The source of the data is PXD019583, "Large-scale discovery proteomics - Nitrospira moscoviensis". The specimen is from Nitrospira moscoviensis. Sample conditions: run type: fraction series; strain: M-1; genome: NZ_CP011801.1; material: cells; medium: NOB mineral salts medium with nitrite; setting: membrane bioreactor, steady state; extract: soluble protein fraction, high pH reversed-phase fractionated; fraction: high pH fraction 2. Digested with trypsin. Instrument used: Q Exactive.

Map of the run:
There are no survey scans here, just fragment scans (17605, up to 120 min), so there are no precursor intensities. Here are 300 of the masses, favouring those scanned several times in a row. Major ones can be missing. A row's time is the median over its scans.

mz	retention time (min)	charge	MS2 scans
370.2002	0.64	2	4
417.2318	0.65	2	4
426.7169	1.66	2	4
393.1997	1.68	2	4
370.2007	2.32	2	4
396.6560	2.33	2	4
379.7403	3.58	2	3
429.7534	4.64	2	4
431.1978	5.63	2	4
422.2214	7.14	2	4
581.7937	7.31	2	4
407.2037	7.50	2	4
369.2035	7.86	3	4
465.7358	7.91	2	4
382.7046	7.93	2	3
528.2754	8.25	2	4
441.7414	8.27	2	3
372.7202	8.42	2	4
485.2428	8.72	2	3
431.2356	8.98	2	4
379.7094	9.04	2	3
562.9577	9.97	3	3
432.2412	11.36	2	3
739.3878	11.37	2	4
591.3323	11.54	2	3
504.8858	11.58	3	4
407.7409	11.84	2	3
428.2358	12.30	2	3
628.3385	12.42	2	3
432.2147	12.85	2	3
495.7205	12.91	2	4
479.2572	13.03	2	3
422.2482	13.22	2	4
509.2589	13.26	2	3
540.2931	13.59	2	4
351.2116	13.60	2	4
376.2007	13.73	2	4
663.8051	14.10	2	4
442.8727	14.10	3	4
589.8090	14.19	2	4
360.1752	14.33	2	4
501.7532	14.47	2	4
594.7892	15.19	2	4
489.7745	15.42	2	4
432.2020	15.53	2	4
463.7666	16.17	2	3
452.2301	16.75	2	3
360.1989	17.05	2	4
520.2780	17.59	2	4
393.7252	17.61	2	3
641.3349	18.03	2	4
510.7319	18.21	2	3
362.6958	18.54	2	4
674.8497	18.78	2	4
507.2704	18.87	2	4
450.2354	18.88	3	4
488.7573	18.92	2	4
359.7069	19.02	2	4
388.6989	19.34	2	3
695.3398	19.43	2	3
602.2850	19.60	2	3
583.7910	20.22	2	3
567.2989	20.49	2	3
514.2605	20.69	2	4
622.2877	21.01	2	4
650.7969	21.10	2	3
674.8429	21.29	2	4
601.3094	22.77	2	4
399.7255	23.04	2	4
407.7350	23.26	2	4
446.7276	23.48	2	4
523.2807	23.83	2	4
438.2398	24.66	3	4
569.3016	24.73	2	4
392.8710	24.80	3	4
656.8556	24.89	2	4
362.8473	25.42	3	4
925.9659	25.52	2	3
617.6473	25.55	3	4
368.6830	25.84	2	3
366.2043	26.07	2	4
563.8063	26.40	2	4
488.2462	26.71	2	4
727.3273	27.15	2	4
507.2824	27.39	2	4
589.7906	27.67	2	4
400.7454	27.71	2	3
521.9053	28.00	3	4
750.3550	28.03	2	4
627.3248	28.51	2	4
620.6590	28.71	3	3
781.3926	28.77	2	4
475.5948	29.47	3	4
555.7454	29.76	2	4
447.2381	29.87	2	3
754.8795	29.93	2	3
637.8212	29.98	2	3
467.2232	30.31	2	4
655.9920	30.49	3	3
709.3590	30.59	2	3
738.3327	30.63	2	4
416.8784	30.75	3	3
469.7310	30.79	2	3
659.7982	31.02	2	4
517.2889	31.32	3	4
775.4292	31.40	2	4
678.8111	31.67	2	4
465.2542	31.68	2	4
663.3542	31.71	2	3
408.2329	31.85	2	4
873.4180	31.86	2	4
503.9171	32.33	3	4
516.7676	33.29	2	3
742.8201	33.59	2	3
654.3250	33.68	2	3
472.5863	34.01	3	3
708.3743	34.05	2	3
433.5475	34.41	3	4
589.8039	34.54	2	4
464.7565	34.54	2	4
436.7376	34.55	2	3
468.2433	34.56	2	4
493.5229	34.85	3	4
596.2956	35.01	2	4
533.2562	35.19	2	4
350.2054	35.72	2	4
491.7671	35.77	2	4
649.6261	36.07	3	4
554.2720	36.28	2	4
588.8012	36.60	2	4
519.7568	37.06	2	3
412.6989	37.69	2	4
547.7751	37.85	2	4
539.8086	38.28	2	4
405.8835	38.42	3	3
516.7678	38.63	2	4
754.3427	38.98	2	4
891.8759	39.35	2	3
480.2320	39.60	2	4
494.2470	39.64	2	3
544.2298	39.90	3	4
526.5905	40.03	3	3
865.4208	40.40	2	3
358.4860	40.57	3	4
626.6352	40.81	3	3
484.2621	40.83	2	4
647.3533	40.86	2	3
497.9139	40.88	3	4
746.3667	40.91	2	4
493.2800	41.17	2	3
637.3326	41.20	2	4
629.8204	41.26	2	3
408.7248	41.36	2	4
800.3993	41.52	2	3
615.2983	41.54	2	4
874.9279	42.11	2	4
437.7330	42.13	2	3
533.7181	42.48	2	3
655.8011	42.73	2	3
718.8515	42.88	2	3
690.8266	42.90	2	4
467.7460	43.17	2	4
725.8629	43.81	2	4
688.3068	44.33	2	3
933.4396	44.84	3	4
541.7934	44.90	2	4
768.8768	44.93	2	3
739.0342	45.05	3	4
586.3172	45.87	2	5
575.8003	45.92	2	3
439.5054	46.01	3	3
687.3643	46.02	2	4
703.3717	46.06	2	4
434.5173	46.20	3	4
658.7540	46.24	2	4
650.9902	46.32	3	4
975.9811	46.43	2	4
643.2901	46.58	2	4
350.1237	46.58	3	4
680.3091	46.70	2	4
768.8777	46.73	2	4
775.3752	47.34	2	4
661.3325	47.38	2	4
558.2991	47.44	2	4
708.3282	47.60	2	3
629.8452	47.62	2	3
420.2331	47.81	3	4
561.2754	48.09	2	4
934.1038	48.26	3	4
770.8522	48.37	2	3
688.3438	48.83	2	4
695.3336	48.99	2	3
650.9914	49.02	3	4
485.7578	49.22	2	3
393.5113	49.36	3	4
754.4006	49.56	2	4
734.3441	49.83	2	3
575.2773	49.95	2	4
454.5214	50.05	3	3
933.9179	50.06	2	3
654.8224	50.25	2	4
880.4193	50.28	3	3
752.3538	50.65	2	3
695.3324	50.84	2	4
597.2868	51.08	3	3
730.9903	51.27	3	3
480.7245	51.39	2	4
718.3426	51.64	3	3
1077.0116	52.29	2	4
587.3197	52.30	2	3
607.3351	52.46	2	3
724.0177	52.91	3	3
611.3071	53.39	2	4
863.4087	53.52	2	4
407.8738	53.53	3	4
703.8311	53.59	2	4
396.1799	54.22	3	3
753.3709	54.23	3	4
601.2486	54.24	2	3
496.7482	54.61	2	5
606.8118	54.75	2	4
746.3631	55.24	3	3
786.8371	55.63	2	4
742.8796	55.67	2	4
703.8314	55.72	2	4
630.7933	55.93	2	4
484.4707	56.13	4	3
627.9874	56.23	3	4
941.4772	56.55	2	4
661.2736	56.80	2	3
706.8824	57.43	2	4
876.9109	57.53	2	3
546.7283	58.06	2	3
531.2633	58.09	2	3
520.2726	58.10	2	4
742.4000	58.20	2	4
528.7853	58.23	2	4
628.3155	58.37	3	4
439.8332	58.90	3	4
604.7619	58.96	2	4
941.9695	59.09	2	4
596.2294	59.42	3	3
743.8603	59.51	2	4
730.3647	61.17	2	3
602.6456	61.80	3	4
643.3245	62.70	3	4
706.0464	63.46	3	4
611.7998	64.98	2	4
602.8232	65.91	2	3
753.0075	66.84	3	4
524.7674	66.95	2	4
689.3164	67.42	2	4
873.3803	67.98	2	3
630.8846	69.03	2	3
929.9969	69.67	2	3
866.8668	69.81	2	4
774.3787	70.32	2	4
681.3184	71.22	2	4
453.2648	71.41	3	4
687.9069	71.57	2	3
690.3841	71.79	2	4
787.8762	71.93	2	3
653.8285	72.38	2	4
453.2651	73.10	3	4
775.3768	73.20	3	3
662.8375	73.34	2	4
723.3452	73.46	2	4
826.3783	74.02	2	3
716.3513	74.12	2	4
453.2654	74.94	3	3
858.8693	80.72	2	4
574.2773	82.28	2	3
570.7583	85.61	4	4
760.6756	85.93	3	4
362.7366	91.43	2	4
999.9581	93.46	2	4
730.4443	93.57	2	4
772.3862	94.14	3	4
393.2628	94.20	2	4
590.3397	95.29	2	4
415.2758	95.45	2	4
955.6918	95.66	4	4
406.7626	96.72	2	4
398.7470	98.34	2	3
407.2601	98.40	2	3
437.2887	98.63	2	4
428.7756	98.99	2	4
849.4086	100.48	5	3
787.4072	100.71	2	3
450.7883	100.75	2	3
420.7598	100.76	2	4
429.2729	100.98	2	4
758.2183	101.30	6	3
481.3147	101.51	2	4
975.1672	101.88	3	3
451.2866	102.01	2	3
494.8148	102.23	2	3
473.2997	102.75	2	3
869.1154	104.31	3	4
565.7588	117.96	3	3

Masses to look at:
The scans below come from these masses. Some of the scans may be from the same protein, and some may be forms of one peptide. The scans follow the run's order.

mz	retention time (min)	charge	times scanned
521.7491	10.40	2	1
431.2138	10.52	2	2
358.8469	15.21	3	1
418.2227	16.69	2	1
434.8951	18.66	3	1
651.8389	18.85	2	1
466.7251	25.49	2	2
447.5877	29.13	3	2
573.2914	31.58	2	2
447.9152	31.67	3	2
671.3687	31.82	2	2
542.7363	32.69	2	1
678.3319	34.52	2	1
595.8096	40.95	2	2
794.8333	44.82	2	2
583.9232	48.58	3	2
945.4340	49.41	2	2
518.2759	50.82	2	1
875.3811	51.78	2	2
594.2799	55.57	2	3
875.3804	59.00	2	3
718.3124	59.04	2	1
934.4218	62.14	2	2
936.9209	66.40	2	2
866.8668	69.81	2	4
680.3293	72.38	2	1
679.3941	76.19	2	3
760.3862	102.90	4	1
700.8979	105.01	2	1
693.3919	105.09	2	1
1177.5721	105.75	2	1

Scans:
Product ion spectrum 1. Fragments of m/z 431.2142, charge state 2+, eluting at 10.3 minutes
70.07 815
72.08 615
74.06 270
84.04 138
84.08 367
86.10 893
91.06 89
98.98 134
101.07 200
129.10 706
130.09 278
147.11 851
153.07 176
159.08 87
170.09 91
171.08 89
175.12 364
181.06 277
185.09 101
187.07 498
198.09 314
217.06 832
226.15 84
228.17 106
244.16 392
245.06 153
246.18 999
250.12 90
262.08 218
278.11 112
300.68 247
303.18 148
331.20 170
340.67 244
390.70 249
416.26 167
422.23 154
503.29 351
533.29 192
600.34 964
Leading candidate: M(ox)NPSLQR
Reliability: almost certain, 99%
Source protein: Uncharacterized protein (NITMOv2_0252, A0A0K2G6U1)
Marked peaks: immonium P = 70.07, immonium Q-NH3 = 84.04, immonium L/I = 86.10, immonium Q = 101.07, y1 = 175.12, b2-CH4SO = 198.09, b2-NH3 = 245.06, b2 = 262.08, y5(2+) = 300.68, y2 = 303.18, y3 = 416.26, y4 = 503.29, y5 = 600.34

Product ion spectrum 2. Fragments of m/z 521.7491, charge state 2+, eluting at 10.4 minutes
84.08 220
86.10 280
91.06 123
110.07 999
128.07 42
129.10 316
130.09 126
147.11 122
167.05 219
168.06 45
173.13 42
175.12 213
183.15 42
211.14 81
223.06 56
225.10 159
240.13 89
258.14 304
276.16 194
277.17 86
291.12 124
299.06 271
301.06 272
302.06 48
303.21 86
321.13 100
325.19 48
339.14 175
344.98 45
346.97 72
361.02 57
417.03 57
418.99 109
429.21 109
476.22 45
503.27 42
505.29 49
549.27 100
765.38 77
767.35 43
Leading candidate: HSNPLW(diox)EK
Reliability: highly likely, 90%
Source protein: Putative Nitrite oxidoreductase, alpha subunit (NITMOv2_4538, A0A0K2GJY5)
Marked peaks: immonium K-NH3 = 84.08, immonium L/I = 86.10, immonium H = 110.07, y1-H2O = 129.10, y1-NH3 = 130.09, y1 = 147.11, internal PL-CO = 183.15, internal PL = 211.14, b2 = 225.10, y2-H2O = 258.14, y2 = 276.16, b3-H2O = 321.13, internal NPL = 325.19, b3 = 339.14, internal PLW(diox) = 429.21, y3-H2O = 476.22, b5 = 549.27, b6 = 767.35

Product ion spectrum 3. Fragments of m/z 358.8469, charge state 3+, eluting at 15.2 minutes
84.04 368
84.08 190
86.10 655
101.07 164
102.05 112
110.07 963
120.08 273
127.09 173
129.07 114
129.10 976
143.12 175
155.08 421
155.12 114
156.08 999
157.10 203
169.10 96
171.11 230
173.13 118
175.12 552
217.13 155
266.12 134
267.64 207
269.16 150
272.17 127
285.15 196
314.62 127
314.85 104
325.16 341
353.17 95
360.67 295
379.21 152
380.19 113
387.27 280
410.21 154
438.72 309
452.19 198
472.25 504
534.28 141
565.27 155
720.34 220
Leading candidate: TPGVGEHQLH
Reliability: almost certain, 99%
Source protein: Putative Nitrite oxidoreductase, alpha subunit (NITMOv2_4538, A0A0K2GJY5)
Marked peaks: immonium E-H2O = 84.04, immonium L/I = 86.10, immonium Q = 101.07, immonium E = 102.05, immonium H = 110.07, internal PG-CO = 127.09, internal GV-CO = 129.10, internal PG = 155.08, y1 = 156.08, internal GV = 157.10, a2 = 171.11, internal HQ = 266.12, y4(2+) = 267.64, y2 = 269.16, y9(3+) = 325.16, precursor-NH3(3+) = 353.17, y6(2+) = 360.67, y3-H2O = 379.21, y3-NH3 = 380.19, y7(2+) = 410.21, y8(2+) = 438.72, internal GEHQ = 452.19, y4 = 534.28, y6 = 720.34

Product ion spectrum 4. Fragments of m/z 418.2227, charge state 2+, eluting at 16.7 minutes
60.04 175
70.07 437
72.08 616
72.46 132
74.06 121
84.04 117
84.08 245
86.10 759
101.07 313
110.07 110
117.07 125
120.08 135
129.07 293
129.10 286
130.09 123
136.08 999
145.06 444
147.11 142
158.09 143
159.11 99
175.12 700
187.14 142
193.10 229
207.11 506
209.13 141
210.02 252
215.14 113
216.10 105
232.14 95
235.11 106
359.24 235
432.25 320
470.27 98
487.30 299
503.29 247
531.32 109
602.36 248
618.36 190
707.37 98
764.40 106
Leading candidate: AGGYQALR
Reliability: almost certain, 99%
Source protein: NADH-quinone oxidoreductase subunit F (nuoF, A0A0K2G7R9)
Marked peaks: immonium Q-NH3 = 84.04, immonium L/I = 86.10, a2 = 101.07, b2 = 129.07, immonium Y = 136.08, a3 = 158.09, y1 = 175.12, y3 = 359.24, y4-NH3 = 470.27, y4 = 487.30, y6 = 707.37, y7 = 764.40
Apparently also in the isolation window: SGASVSLGR [z=2] - b2 = 145.06, b3 = 216.10, y2 = 232.14, y4 = 432.25, y5 = 531.32, y6 = 618.36

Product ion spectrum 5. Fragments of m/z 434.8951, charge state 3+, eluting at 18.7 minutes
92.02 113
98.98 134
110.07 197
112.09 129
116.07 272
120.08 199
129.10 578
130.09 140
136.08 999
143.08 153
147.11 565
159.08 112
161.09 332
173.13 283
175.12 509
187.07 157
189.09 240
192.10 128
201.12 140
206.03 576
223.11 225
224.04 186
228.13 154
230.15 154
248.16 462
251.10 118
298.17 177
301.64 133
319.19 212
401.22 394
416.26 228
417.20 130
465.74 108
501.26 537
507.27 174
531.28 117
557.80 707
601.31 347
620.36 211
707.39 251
Leading candidate: TSLAENRDLQR
Reliability: almost certain, 99%
Source protein: RND efflux system, outer membrane factor lipoprotein (ttgC, A0A0K2G6B8)
Marked peaks: immonium R-NH3 = 112.09, a2 = 161.09, y1 = 175.12, b2 = 189.09, y6(2+) = 401.22, y3 = 416.26, y7(2+) = 465.74, y8(2+) = 501.26, y4 = 531.28, y9(2+) = 557.80, y10(2+) = 601.31
Apparently also in the isolation window: YSISTTAK [z=2] - y1 = 147.11, b2 = 251.10, y3 = 319.19, y5 = 507.27, y6 = 620.36, y7 = 707.39

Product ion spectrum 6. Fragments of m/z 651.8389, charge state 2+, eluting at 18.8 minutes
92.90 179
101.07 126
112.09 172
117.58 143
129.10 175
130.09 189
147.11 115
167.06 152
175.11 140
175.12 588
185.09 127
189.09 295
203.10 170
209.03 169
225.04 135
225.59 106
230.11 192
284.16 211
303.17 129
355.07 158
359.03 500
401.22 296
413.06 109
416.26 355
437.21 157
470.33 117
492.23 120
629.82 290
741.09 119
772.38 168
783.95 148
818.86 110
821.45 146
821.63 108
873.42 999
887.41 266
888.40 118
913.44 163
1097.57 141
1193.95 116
Same neutral mass as scan 5, in a different charge state and at about the same time. Recurring here: scan 5's b2, y1, y3 and y6(2+).
Leading candidate: TSLAENRDLQR
Reliability: almost certain, 99%
Source protein: RND efflux system, outer membrane factor lipoprotein (ttgC, A0A0K2G6B8)
Marked peaks: immonium Q = 101.07, immonium R-NH3 = 112.09, y1 = 175.12, b2 = 189.09, b3-H2O = 284.16, y2 = 303.17, y6(2+) = 401.22, y3 = 416.26, b9-NH3(2+) = 492.23, b7 = 772.38, b8 = 887.41, y7-NH3 = 913.44, y9-NH3 = 1097.57

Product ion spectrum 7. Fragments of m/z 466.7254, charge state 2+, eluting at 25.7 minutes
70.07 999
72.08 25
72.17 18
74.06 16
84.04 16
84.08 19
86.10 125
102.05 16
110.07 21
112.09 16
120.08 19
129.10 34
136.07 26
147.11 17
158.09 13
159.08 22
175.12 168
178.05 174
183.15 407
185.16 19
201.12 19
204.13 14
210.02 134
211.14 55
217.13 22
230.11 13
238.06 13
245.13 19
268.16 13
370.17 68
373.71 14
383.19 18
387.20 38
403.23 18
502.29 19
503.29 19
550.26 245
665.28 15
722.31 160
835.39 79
Leading candidate: PLGDYPDR
Reliability: almost certain, 99%
Source protein: Putative Nitrite oxidoreductase, alpha subunit (NITMOv2_4538, A0A0K2GJY5)
Marked peaks: immonium P = 70.07, immonium L/I = 86.10, immonium R-NH3 = 112.09, immonium Y = 136.07, y1-NH3 = 158.09, y1 = 175.12, a2 = 183.15, b2 = 211.14, b3 = 268.16, y3-NH3 = 370.17, b4 = 383.19, y3 = 387.20, y4 = 550.26, y5 = 665.28, y6 = 722.31, y7 = 835.39

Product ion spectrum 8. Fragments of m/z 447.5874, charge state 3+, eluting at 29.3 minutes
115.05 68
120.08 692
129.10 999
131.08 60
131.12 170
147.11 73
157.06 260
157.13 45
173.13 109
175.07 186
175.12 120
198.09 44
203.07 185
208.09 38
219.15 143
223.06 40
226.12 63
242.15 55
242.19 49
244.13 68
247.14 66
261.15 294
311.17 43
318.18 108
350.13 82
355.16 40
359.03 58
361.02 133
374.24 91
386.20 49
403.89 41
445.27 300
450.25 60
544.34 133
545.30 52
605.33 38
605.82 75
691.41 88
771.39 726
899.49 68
Leading candidate: IQSLKPEQIER
Reliability: almost certain, 99%
Source protein: Putative Nitrite oxidoreductase, alpha subunit (NITMOv2_4538, A0A0K2GJY5)
Marked peaks: y1 = 175.12, b2 = 242.15, b3-H2O = 311.17, internal PEQ = 355.16, y6(2+) = 386.20, y7(2+) = 450.25, y4 = 545.30, y10-H2O(2+) = 605.33, y10-NH3(2+) = 605.82, y6 = 771.39, y7 = 899.49
Apparently also in the isolation window: SDFVAINK [z=2] - y1 = 147.11, b2 = 203.07, y2 = 261.15, b3 = 350.13, y3 = 374.24, y4 = 445.27, y5 = 544.34, y6 = 691.41

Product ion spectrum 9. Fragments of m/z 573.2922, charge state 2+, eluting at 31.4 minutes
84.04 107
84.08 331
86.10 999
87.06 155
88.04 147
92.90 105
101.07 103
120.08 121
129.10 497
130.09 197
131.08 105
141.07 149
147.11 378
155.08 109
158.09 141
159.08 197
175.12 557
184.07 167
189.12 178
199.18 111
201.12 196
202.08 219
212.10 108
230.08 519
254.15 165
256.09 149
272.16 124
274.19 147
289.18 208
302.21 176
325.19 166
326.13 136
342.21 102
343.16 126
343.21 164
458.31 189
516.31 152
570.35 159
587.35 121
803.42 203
Leading candidate: NDLDTAAGVAAK
Reliability: almost certain, 99%
Source protein: a variant or close relative of Putative Nitrite oxidoreductase, alpha subunit (NITMOv2_4538, A0A0K2GJY5)
Marked peaks: immonium K-NH3 = 84.08, immonium L/I = 86.10, a1 = 87.06, immonium D = 88.04, y1-H2O = 129.10, y1-NH3 = 130.09, y1 = 147.11, y2-NH3 = 201.12, a2 = 202.08, b2 = 230.08, y3-NH3 = 272.16, y3 = 289.18, b3-NH3 = 326.13, b3 = 343.16, y6 = 516.31, y7 = 587.35, y9 = 803.42

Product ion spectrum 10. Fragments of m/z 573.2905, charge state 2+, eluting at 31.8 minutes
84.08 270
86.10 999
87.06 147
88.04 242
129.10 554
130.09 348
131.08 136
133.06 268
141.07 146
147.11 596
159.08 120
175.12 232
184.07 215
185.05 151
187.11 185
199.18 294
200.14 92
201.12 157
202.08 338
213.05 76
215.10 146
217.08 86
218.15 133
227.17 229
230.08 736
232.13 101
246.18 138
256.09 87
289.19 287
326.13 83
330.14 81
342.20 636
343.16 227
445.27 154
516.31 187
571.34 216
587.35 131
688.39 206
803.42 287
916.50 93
The same precursor as scan 9 and at about the same time. The peaks in common include that scan's b2, b3, y1, y3, y6, y7 and y9.
Leading candidate: NDLDTAAGVAAK
Reliability: almost certain, 99%
Source protein: a variant or close relative of Putative Nitrite oxidoreductase, alpha subunit (NITMOv2_4538, A0A0K2GJY5)
Marked peaks: immonium K-NH3 = 84.08, immonium L/I = 86.10, a1 = 87.06, immonium D = 88.04, y1-H2O = 129.10, y1-NH3 = 130.09, y1 = 147.11, y2-H2O = 200.14, y2-NH3 = 201.12, a2 = 202.08, b2-NH3 = 213.05, internal DT = 217.08, y2 = 218.15, b2 = 230.08, y3 = 289.19, b3-NH3 = 326.13, b3 = 343.16, y5 = 445.27, y6 = 516.31, y7 = 587.35, y8 = 688.39, y9 = 803.42, y10 = 916.50

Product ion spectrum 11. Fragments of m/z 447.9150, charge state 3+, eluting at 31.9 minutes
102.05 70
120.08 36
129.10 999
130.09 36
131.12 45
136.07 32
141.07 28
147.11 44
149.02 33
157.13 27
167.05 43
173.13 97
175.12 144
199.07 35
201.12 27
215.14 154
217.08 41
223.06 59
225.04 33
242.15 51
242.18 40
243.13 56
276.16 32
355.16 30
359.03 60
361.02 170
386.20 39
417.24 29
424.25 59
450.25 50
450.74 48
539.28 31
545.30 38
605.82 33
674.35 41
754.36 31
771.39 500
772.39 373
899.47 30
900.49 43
Against scan 8, the neutral mass is about 0.98 Da heavier. Recurring here: scan 8's y1, y4, y6, y6(2+) and y7(2+). Shifted by that mass: scan 8's b2 to 243.13.
Leading candidate: IQ(deam)SLKPEQIER
Reliability: about even, 60%
Source protein: Putative Nitrite oxidoreductase, alpha subunit (NITMOv2_4538, A0A0K2GJY5), if the peptide is right
Marked peaks: immonium E = 102.05, y1 = 175.12, a2 = 215.14, b2 = 243.13, internal PEQ = 355.16, y6(2+) = 386.20, y3 = 417.24, y7(2+) = 450.25, y4 = 545.30, y10-H2O(2+) = 605.82, y5 = 674.35, y6 = 771.39

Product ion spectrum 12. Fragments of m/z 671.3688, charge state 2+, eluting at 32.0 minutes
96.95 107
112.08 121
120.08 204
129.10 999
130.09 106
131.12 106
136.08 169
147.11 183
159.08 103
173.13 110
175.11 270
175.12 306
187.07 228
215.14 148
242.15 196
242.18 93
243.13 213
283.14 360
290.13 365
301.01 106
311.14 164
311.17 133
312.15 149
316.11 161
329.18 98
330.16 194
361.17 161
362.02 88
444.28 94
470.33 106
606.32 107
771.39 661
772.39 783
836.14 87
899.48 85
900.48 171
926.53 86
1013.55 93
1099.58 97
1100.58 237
Compared with scan 8, this peptide measures about 0.98 Da heavier. Recurring here: that scan's b2 and y1. Moved by the same mass: that scan's y6 to 772.39, y7 to 900.48.
Leading candidate: IQSLKPEQ(deam)IER
Reliability: highly likely, 85%
Source protein: Putative Nitrite oxidoreductase, alpha subunit (NITMOv2_4538, A0A0K2GJY5)
Marked peaks: y1 = 175.12, b2 = 242.15, b3-H2O = 311.17, b3-NH3 = 312.15, b3 = 329.18, y10-NH3(2+) = 606.32, y6 = 772.39, y7 = 900.48, y8 = 1013.55, y9 = 1100.58

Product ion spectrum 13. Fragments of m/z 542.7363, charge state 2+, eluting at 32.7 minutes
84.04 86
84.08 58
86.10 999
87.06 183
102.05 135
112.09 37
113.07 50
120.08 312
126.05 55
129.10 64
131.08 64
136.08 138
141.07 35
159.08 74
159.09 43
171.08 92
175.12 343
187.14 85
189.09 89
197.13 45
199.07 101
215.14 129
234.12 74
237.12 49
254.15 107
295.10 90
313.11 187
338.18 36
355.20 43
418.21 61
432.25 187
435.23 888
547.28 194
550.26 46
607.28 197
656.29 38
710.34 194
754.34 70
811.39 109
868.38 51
Leading candidate: ESNFGDPYR
Reliability: almost certain, 99%
Source protein: Putative Nitrite oxidoreductase, alpha subunit (NITMOv2_4538, A0A0K2GJY5)
Marked peaks: immonium E-H2O = 84.04, immonium N = 87.06, a1 = 102.05, immonium R-NH3 = 112.09, immonium F = 120.08, immonium Y = 136.08, y1 = 175.12, a2 = 189.09, b2-H2O = 199.07, b3-H2O = 313.11, y2 = 338.18, y3-NH3 = 418.21, y3 = 435.23, y4 = 550.26, y5 = 607.28, y6 = 754.34

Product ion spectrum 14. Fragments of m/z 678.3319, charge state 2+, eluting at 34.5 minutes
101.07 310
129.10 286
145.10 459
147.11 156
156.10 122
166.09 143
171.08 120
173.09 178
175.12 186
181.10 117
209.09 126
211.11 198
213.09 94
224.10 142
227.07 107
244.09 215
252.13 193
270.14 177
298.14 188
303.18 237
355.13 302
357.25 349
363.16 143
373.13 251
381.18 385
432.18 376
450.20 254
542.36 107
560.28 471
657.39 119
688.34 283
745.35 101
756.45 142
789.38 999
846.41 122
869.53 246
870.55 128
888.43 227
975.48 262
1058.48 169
Leading candidate: (pyro)-QPATSVTQGAEQR
Reliability: highly likely, 90%
Source protein: Acetoacetate metabolism regulatory protein AtoC (atoC, A0A0K2GF92)
Marked peaks: immonium Q = 101.07, y1 = 175.12, a2 = 181.10, b2 = 209.09, a3 = 252.13, internal PAT = 270.14, y2 = 303.18, b4-H2O = 363.16, b4 = 381.18, b5-H2O = 450.20, y5 = 560.28, y6 = 688.34, y7 = 789.38, y9 = 975.48
Apparently also in the isolation window: EDQILVDGKPIK [z=2] - y1 = 147.11, y3 = 357.25, b3 = 373.13, y5 = 542.36, y6 = 657.39, y7 = 756.45

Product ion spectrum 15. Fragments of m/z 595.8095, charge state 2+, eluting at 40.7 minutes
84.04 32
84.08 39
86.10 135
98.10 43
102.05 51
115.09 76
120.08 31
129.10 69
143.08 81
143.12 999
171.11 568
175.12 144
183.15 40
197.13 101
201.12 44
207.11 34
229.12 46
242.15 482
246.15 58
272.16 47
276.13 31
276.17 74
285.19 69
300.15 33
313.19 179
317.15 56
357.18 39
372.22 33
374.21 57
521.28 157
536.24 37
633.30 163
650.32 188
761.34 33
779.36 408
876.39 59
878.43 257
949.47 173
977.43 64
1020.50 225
Leading candidate: AVAAVEEFQAR
Reliability: almost certain, 99%
Source protein: RND efflux system, outer membrane factor lipoprotein (ttgC, A0A0K2G6B8)
Marked peaks: immonium E-H2O = 84.04, immonium E = 102.05, internal AA-CO = 115.09, immonium F = 120.08, internal AA = 143.08, a2 = 143.12, b2 = 171.11, y1 = 175.12, internal VE-CO = 201.12, internal VE = 229.12, b3 = 242.15, y2 = 246.15, internal FQ = 276.13, a4 = 285.19, internal AVE = 300.15, b4 = 313.19, y5-NH3(2+) = 317.15, y3-NH3 = 357.18, y3 = 374.21, y4 = 521.28, y5-NH3 = 633.30, y5 = 650.32, y6 = 779.36, y7 = 878.43, y8 = 949.47, y9 = 1020.50

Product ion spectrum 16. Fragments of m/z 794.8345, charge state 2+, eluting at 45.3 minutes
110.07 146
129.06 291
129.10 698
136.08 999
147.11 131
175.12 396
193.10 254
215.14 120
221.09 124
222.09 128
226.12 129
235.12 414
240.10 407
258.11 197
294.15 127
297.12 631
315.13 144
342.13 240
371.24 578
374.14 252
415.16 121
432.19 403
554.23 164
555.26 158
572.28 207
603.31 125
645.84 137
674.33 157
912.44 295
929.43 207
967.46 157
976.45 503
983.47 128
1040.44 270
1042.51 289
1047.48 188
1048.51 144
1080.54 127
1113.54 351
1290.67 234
Leading candidate: EQGYAPEM(ox)IEMM(ox)K
Reliability: highly likely, 90%
Other contenders: EQGYAPEM(ox)IEM(ox)MK [less likely, 5%]
Source protein: Putative Nitrite oxidoreductase, alpha subunit (NITMOv2_4538, A0A0K2GJY5)
Marked peaks, assuming the first: y1-H2O = 129.10, immonium Y = 136.08, y1 = 147.11, b2-H2O = 240.10, b2 = 258.11, y2 = 294.15, b3-H2O = 297.12, b3 = 315.13, internal PEM(ox) = 374.14, y4 = 554.23, y5-CH4SO = 603.31, y8-CH4SO = 976.45, y8 = 1040.44, y9-CH4SO = 1047.48

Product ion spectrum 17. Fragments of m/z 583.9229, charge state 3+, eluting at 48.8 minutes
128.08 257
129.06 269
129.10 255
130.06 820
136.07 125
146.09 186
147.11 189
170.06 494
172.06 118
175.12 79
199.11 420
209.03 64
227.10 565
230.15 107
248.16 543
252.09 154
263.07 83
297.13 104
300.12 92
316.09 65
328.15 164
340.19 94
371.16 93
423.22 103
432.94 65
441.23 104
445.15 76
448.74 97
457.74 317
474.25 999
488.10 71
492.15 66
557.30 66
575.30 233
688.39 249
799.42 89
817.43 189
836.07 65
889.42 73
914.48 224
Leading candidate: QWM(ox)DDGSPELTPETK
Reliability: almost certain, 99%
Source protein: Putative Nitrite oxidoreductase, alpha subunit (NITMOv2_4538, A0A0K2GJY5)
Marked peaks: y1-H2O = 129.10, y1 = 147.11, internal TP = 199.11, internal PE = 227.10, y2-H2O = 230.15, y2 = 248.16, internal M(ox)D = 263.07, b2-H2O = 297.13, internal TPE = 328.15, internal PEL = 340.19, internal GSPE = 371.16, internal PELT = 441.23, b3-NH3 = 445.15, y8-H2O(2+) = 448.74, y8(2+) = 457.74, y4 = 474.25, y5-H2O = 557.30, y5 = 575.30, y6 = 688.39, y7-H2O = 799.42, y7 = 817.43, y8 = 914.48

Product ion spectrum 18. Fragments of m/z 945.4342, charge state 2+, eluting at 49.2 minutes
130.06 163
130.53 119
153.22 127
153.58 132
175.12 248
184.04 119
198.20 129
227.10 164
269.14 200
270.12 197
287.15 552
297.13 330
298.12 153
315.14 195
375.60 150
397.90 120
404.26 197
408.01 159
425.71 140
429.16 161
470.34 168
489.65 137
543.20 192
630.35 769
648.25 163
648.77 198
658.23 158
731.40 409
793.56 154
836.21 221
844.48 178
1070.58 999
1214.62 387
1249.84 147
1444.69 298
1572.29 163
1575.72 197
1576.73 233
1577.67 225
Leading candidate: QWMDDGSPELTPETKR
Reliability: almost certain, 99%
Source protein: Putative Nitrite oxidoreductase, alpha subunit (NITMOv2_4538, A0A0K2GJY5)
Marked peaks: y1 = 175.12, internal PE = 227.10, a2 = 287.15, b2-H2O = 297.13, b2-NH3 = 298.12, b2 = 315.14, y3 = 404.26, b3-NH3 = 429.16, b4-H2O = 543.20, y5 = 630.35, b5-H2O = 658.23, y6 = 731.40, y7 = 844.48, y9 = 1070.58, y11 = 1214.62, y13 = 1444.69, y14 = 1575.72, y14+i = 1576.73

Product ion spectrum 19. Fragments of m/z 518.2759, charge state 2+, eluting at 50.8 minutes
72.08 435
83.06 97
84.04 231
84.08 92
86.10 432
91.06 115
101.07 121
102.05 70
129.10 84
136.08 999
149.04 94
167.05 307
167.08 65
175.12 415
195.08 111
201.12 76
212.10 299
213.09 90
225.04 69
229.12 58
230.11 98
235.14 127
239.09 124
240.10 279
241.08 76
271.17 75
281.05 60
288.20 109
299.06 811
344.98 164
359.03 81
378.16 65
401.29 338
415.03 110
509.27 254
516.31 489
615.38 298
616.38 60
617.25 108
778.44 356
Leading candidate: QEYVDLIR
Reliability: almost certain, 99%
Source protein: NADH-quinone oxidoreductase subunit F (nuoF, A0A0K2G7R9)
Marked peaks: immonium V = 72.08, immonium E-H2O = 84.04, immonium L/I = 86.10, a1 = 101.07, immonium E = 102.05, immonium Y = 136.08, y1 = 175.12, internal DL-CO = 201.12, internal DL = 229.12, a2 = 230.11, b2-H2O = 240.10, b2-NH3 = 241.08, y2-NH3 = 271.17, y2 = 288.20, internal YVD = 378.16, y3 = 401.29, precursor-H2O(2+) = 509.27, y4 = 516.31, y5 = 615.38, b5-H2O = 617.25, y6 = 778.44

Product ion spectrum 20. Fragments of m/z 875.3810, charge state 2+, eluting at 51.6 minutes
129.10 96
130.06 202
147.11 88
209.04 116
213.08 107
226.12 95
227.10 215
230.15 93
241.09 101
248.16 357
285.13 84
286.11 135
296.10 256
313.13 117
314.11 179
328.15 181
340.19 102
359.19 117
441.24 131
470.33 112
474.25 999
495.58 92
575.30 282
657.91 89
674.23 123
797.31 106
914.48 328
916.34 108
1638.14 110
The same neutral mass as scan 17, in a different charge state, but 3 min later. The peaks in common include that scan's y1, y2, y4, y5 and y8.
Leading candidate: QWM(ox)DDGSPELTPETK
Reliability: more likely than not, 80%
Other contenders: QW(ox)MDDGSPELTPETK [less likely, 10%]
Source protein: Putative Nitrite oxidoreductase, alpha subunit (NITMOv2_4538, A0A0K2GJY5)
Marked peaks, assuming the first: y1-H2O = 129.10, y1 = 147.11, internal PE = 227.10, y2-H2O = 230.15, y2 = 248.16, internal TPE = 328.15, y3-H2O = 359.19, internal PELT = 441.24, y4 = 474.25, y5 = 575.30, y8 = 914.48

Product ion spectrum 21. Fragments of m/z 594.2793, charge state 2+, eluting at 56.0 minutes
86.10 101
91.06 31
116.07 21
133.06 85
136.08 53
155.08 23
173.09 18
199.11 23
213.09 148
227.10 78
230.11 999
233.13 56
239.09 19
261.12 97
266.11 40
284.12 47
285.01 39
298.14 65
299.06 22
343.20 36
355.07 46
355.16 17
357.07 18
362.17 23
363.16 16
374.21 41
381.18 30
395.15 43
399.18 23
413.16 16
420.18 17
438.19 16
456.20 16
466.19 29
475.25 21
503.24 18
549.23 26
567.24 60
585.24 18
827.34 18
Leading candidate: EGPEATPYLPN
Reliability: almost certain, 99%
Source protein: Putative Nitrite oxidoreductase, alpha subunit (NITMOv2_4538, A0A0K2GJY5)
Marked peaks: immonium L/I = 86.10, y1 = 133.06, immonium Y = 136.08, internal GP = 155.08, internal AT = 173.09, internal TP = 199.11, y2-NH3 = 213.09, internal PE = 227.10, y2 = 230.11, internal PY-CO = 233.13, internal PY = 261.12, b3-H2O = 266.11, b3 = 284.12, internal PEA = 298.14, y3 = 343.20, internal GPEA = 355.16, internal TPY = 362.17, internal PYL = 374.21, b4-H2O = 395.15, internal PEAT = 399.18, b4 = 413.16, b5-H2O = 466.19, internal TPYL = 475.25, b6-H2O = 567.24, b6 = 585.24

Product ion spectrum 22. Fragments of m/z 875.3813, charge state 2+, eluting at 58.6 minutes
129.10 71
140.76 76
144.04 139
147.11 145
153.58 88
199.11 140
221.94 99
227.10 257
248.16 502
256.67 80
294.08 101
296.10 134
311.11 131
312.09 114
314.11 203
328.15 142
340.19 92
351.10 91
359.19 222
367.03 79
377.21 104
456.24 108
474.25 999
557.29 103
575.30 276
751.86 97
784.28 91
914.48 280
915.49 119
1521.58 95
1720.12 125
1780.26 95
Same neutral mass as scan 17, at another charge, but 10 min later. Shared peaks include that scan's y1, y2, y4, y5 and y8.
Leading candidate: QWM(ox)DDGSPELTPETK
Reliability: highly likely, 85%
Source protein: Putative Nitrite oxidoreductase, alpha subunit (NITMOv2_4538, A0A0K2GJY5)
Marked peaks: y1-H2O = 129.10, y1 = 147.11, internal TP = 199.11, internal PE = 227.10, y2 = 248.16, internal TPE = 328.15, internal PEL = 340.19, y3-H2O = 359.19, y3 = 377.21, y4-H2O = 456.24, y4 = 474.25, y5-H2O = 557.29, y5 = 575.30, y8 = 914.48

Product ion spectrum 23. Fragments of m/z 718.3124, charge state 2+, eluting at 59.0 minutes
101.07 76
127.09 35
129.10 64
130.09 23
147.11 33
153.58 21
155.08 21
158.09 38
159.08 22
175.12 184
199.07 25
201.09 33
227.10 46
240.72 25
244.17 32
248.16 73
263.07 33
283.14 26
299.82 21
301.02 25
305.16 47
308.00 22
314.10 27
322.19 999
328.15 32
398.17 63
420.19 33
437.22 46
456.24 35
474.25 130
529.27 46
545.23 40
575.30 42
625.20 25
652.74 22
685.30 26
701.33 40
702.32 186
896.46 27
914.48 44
Compared with scan 17, the neutral mass is about 314.14 Da lighter. The peaks in common include scan 17's y1, y2, y4, y5 and y8.
Leading candidate: M(ox)DDGSPELTPETK
Reliability: almost certain, 99%
Source protein: Putative Nitrite oxidoreductase, alpha subunit (NITMOv2_4538, A0A0K2GJY5)
Marked peaks: y1-H2O = 129.10, y1-NH3 = 130.09, y1 = 147.11, b2-CH4SO = 199.07, y2 = 248.16, b2 = 263.07, b3-CH4SO = 314.10, y4-H2O = 456.24, y4 = 474.25, y5 = 575.30, y8-H2O = 896.46, y8 = 914.48

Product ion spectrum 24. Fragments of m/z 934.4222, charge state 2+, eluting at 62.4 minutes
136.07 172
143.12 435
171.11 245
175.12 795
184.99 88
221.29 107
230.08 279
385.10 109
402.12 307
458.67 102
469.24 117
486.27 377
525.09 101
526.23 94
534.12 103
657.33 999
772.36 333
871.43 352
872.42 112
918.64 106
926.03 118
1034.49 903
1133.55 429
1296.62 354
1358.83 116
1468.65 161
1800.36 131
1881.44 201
Leading candidate: GINDGDYVYVDGNPVDR
Reliability: almost certain, 99%
Source protein: Putative Nitrite oxidoreductase, alpha subunit (NITMOv2_4538, A0A0K2GJY5)
Marked peaks: immonium Y = 136.07, a2 = 143.12, b2 = 171.11, y1 = 175.12, internal ND = 230.08, internal NDGD = 402.12, y4-NH3 = 469.24, y4 = 486.27, y6 = 657.33, y7 = 772.36, y8 = 871.43, y9 = 1034.49, y10 = 1133.55, y11 = 1296.62, y13 = 1468.65

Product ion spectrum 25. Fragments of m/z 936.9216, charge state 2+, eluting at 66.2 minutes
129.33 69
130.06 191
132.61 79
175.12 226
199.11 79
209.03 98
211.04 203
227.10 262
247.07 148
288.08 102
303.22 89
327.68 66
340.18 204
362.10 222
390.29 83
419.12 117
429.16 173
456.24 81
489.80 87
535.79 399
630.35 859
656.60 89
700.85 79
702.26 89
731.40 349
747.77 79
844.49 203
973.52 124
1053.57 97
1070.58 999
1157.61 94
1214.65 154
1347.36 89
Compared with scan 18, this peptide measures about 17.03 Da lighter. The peaks in common include that scan's y1, y5, y6, y7, y9 and y11.
Leading candidate: (pyro)-QWMDDGSPELTPETKR
Reliability: almost certain, 99%
Source protein: Putative Nitrite oxidoreductase, alpha subunit (NITMOv2_4538, A0A0K2GJY5)
Marked peaks: y1 = 175.12, internal TP = 199.11, internal PE = 227.10, internal MD = 247.07, internal DDG = 288.08, y2 = 303.22, internal PEL = 340.18, internal MDD = 362.10, internal MDDG = 419.12, b3 = 429.16, internal PETK = 456.24, y9(2+) = 535.79, y5 = 630.35, y6 = 731.40, y7 = 844.49, y8 = 973.52, y9-NH3 = 1053.57, y9 = 1070.58, y10 = 1157.61, y11 = 1214.65

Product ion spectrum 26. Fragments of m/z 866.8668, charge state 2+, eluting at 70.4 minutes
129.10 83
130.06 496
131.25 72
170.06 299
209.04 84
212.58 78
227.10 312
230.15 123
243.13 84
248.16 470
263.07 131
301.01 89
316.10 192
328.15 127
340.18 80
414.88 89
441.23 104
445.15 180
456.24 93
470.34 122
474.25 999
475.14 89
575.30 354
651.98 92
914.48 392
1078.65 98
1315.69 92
Against scan 17, this peptide measures about 17.03 Da lighter. Recurring here: that scan's y2, y4, y5 and y8.
Leading candidate: (pyro)-QWM(ox)DDGSPELTPETK
Reliability: highly likely, 90%
Source protein: Putative Nitrite oxidoreductase, alpha subunit (NITMOv2_4538, A0A0K2GJY5)
Marked peaks: y1-H2O = 129.10, internal PE = 227.10, y2-H2O = 230.15, y2 = 248.16, internal M(ox)D = 263.07, internal TPE = 328.15, internal PEL = 340.18, internal PELT = 441.23, b3 = 445.15, y4-H2O = 456.24, y4 = 474.25, y5 = 575.30, y8 = 914.48

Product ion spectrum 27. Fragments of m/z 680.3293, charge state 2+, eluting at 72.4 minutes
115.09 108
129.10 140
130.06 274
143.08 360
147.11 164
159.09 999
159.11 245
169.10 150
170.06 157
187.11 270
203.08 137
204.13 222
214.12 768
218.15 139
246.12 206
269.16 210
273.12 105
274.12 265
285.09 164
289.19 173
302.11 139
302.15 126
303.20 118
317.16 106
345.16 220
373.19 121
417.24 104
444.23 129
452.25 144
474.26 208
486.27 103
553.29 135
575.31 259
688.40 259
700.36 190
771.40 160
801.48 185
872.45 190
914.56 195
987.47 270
Leading candidate: VSWDTAFTYAAK
Reliability: almost certain, 99%
Source protein: Putative Nitrite oxidoreductase, alpha subunit (NITMOv2_4538, A0A0K2GJY5)
Marked peaks: y1-H2O = 129.10, y1 = 147.11, immonium W = 159.09, a2 = 159.11, b2-H2O = 169.10, b2 = 187.11, y2 = 218.15, y3 = 289.19, b3 = 373.19, y4 = 452.25, y5 = 553.29, y6 = 700.36, y7 = 771.40, y8 = 872.45, y9 = 987.47
Apparently also in the isolation window: AAAMVLIITGNVGK [z=2] - b2 = 143.08, y2 = 204.13, b3 = 214.12, y3 = 303.20, b4 = 345.16, y4 = 417.24, b5 = 444.23, y5 = 474.26, y6 = 575.31, y7 = 688.40, y8 = 801.48, y9 = 914.56

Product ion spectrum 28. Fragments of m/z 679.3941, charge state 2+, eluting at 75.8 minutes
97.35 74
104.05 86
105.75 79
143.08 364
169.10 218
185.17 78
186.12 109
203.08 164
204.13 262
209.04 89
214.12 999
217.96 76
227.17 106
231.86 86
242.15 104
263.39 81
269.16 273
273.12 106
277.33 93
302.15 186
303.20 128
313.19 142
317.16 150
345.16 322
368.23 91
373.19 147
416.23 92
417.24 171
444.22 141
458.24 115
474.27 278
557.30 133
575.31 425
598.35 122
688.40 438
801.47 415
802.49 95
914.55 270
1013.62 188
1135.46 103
Leading candidate: AAAMVLIITGNVGK
Reliability: almost certain, 99%
Source protein: Putative Nitrite oxidoreductase, alpha subunit (NITMOv2_4538, A0A0K2GJY5)
Marked peaks: immonium M = 104.05, b2 = 143.08, a3 = 186.12, internal AM = 203.08, y2 = 204.13, b3 = 214.12, internal LI = 227.17, internal TGN = 273.12, internal AMV = 302.15, y3 = 303.20, a4 = 317.16, b4 = 345.16, internal AAMV = 373.19, a5 = 416.23, y4 = 417.24, b5 = 444.22, y5 = 474.27, b6 = 557.30, y6 = 575.31, y7 = 688.40, y8 = 801.47, y9 = 914.55, y10 = 1013.62

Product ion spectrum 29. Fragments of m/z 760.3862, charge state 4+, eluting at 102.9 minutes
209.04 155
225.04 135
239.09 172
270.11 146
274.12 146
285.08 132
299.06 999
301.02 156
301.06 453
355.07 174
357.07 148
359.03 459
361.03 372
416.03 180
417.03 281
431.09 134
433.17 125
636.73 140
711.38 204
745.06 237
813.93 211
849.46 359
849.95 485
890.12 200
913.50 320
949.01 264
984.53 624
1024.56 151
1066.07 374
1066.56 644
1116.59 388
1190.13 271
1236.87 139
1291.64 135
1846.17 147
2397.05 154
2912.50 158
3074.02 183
Leading candidate: VSWDTAFTYAAKAYIIVATRYSGEAGAR
Reliability: highly likely, 90%
Source protein: Putative Nitrite oxidoreductase, alpha subunit (NITMOv2_4538, A0A0K2GJY5)
Marked peaks: y15(2+) = 813.93, y16(2+) = 849.46, y17(2+) = 913.50, y18(2+) = 949.01, y19(2+) = 984.53, y20(2+) = 1066.07, y20(2+)+i = 1066.56, y21(2+) = 1116.59, y22(2+) = 1190.13

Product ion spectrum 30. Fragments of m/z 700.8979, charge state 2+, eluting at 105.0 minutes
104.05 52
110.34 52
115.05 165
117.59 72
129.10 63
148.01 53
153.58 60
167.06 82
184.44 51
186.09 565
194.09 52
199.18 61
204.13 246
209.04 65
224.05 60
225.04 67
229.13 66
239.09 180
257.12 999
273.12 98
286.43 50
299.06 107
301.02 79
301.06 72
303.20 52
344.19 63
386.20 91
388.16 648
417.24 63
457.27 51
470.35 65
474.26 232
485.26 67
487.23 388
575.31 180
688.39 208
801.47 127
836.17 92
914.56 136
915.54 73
Relative to scan 28, this peptide measures about 43.01 Da heavier. Shared peaks include scan 28's y2, y3, y4, y5, y6, y7 and y9. Moved by the same mass: that scan's b2 to 186.09, b3 to 257.12, b4 to 388.16, b5 to 487.23.
Leading candidate: (carb)-AAAMVLIITGNVGK
Reliability: highly likely, 90%
Source protein: Putative Nitrite oxidoreductase, alpha subunit (NITMOv2_4538, A0A0K2GJY5)
Marked peaks: immonium M = 104.05, b1 = 115.05, y1-H2O = 129.10, b2 = 186.09, y2 = 204.13, a3 = 229.13, b3 = 257.12, internal TGN = 273.12, y3 = 303.20, internal ITGN = 386.20, b4 = 388.16, y4 = 417.24, y5 = 474.26, b5 = 487.23, y6 = 575.31, y7 = 688.39, y9 = 914.56

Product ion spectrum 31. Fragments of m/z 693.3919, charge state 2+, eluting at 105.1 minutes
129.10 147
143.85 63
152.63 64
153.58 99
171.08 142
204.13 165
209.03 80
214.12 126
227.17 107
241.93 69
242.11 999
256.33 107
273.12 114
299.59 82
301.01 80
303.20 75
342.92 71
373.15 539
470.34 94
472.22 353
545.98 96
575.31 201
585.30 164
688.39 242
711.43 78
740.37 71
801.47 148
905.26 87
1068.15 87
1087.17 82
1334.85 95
Relative to scan 28, this peptide measures about 28.00 Da heavier. Recurring here: scan 28's y2, y3, y6, y7 and y8. Moved by the same mass: that scan's b2 to 171.08, b3 to 242.11, b4 to 373.15, b5 to 472.22, b6 to 585.30.
Leading candidate: (fo)-AAAMVLIITGNVGK
Reliability: highly likely, 90%
Source protein: Putative Nitrite oxidoreductase, alpha subunit (NITMOv2_4538, A0A0K2GJY5)
Marked peaks: y1-H2O = 129.10, b2 = 171.08, y2 = 204.13, a3 = 214.12, internal LI = 227.17, b3 = 242.11, internal TGN = 273.12, y3 = 303.20, b4 = 373.15, b5 = 472.22, y6 = 575.31, b6 = 585.30, y7 = 688.39, y8 = 801.47

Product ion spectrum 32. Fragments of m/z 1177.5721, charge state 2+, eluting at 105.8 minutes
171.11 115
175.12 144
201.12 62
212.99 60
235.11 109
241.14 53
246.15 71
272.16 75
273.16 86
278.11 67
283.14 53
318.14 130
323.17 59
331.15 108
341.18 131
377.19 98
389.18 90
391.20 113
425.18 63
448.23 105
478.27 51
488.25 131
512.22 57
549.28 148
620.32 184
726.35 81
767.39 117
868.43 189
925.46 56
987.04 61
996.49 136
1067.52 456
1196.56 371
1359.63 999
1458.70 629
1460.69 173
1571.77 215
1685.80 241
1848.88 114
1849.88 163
Leading candidate: AVTSFYNLVYEAQTFATAMAR
Reliability: almost certain, 99%
Source protein: Uncharacterized protein (NITMOv2_0252, A0A0K2G6U1)
Marked peaks: b2 = 171.11, y1 = 175.12, internal VT = 201.12, internal SF = 235.11, y2 = 246.15, b3 = 272.16, internal YN = 278.11, b4-H2O = 341.18, y3 = 377.19, internal YNL = 391.20, internal FYN = 425.18, y4 = 448.23, b5-H2O = 488.25, y5 = 549.28, y6 = 620.32, y7 = 767.39, y8 = 868.43, y9 = 996.49, y10 = 1067.52, y11 = 1196.56, y12 = 1359.63, y13 = 1458.70, y14 = 1571.77, y15 = 1685.80, y16 = 1848.88, y16+i = 1849.88

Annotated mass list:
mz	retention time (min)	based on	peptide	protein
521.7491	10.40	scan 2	HSNPLW(diox)EK	Putative Nitrite oxidoreductase, alpha subunit (A0A0K2GJY5)
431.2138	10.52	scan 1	M(ox)NPSLQR	Uncharacterized protein (A0A0K2G6U1)
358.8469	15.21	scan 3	TPGVGEHQLH	Putative Nitrite oxidoreductase, alpha subunit (A0A0K2GJY5)
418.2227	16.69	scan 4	AGGYQALR	nuoF
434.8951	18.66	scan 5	TSLAENRDLQR	ttgC
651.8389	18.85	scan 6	TSLAENRDLQR	ttgC
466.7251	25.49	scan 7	PLGDYPDR	Putative Nitrite oxidoreductase, alpha subunit (A0A0K2GJY5)
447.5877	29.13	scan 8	IQSLKPEQIER	Putative Nitrite oxidoreductase, alpha subunit (A0A0K2GJY5)
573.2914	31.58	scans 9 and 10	NDLDTAAGVAAK	a variant or close relative of Putative Nitrite oxidoreductase, alpha subunit (A0A0K2GJY5)
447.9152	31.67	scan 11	IQ(deam)SLKPEQIER (uncertain)	Putative Nitrite oxidoreductase, alpha subunit (A0A0K2GJY5), if the peptide is right
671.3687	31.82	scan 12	IQSLKPEQ(deam)IER	Putative Nitrite oxidoreductase, alpha subunit (A0A0K2GJY5)
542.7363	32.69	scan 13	ESNFGDPYR	Putative Nitrite oxidoreductase, alpha subunit (A0A0K2GJY5)
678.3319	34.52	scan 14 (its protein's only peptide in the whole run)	(pyro)-QPATSVTQGAEQR	atoC (rests on one peptide)
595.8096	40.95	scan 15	AVAAVEEFQAR	ttgC
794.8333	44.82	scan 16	EQGYAPEM(ox)IEMM(ox)K (site uncertain)	Putative Nitrite oxidoreductase, alpha subunit (A0A0K2GJY5)
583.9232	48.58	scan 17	QWM(ox)DDGSPELTPETK	Putative Nitrite oxidoreductase, alpha subunit (A0A0K2GJY5)
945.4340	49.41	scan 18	QWMDDGSPELTPETKR	Putative Nitrite oxidoreductase, alpha subunit (A0A0K2GJY5)
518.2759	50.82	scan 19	QEYVDLIR	nuoF
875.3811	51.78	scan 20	QWM(ox)DDGSPELTPETK (site uncertain)	Putative Nitrite oxidoreductase, alpha subunit (A0A0K2GJY5)
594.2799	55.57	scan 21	EGPEATPYLPN	Putative Nitrite oxidoreductase, alpha subunit (A0A0K2GJY5)
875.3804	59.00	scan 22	QWM(ox)DDGSPELTPETK	Putative Nitrite oxidoreductase, alpha subunit (A0A0K2GJY5)
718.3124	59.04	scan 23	M(ox)DDGSPELTPETK	Putative Nitrite oxidoreductase, alpha subunit (A0A0K2GJY5)
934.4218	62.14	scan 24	GINDGDYVYVDGNPVDR	Putative Nitrite oxidoreductase, alpha subunit (A0A0K2GJY5)
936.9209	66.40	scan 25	(pyro)-QWMDDGSPELTPETKR	Putative Nitrite oxidoreductase, alpha subunit (A0A0K2GJY5)
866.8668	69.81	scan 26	(pyro)-QWM(ox)DDGSPELTPETK	Putative Nitrite oxidoreductase, alpha subunit (A0A0K2GJY5)
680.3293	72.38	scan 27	VSWDTAFTYAAK	Putative Nitrite oxidoreductase, alpha subunit (A0A0K2GJY5)
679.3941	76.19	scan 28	AAAMVLIITGNVGK	Putative Nitrite oxidoreductase, alpha subunit (A0A0K2GJY5)
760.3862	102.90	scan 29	VSWDTAFTYAAKAYIIVATRYSGEAGAR	Putative Nitrite oxidoreductase, alpha subunit (A0A0K2GJY5)
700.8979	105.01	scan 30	(carb)-AAAMVLIITGNVGK	Putative Nitrite oxidoreductase, alpha subunit (A0A0K2GJY5)
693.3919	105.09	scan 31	(fo)-AAAMVLIITGNVGK	Putative Nitrite oxidoreductase, alpha subunit (A0A0K2GJY5)
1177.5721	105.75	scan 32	AVTSFYNLVYEAQTFATAMAR	Uncharacterized protein (A0A0K2G6U1)

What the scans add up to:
- Scans 1 and 32: 2 peptides of Uncharacterized protein (NITMOv2_0252, A0A0K2G6U1). These scans cover residues 1-28 of its 122 residues.
- Scans 2, 3, 7, 8, 9, 10, 12, 13, 16, 17, 18, 20, 21, 22, 23, 24, 25, 26, 27, 28, 29, 30 and 31: 15 peptides of Putative Nitrite oxidoreductase, alpha subunit (NITMOv2_4538, A0A0K2GJY5) or of its close relatives. Scan 11 may belong here too.
- Scans 4 and 19: 2 peptides of NADH-quinone oxidoreductase subunit F (nuoF, A0A0K2G7R9). These scans cover residues 27-34 and 411-418 of its 435 residues.
- Scans 5, 6 and 15: 2 peptides of RND efflux system, outer membrane factor lipoprotein (ttgC, A0A0K2G6B8). These scans cover residues 72-93 of its 478 residues.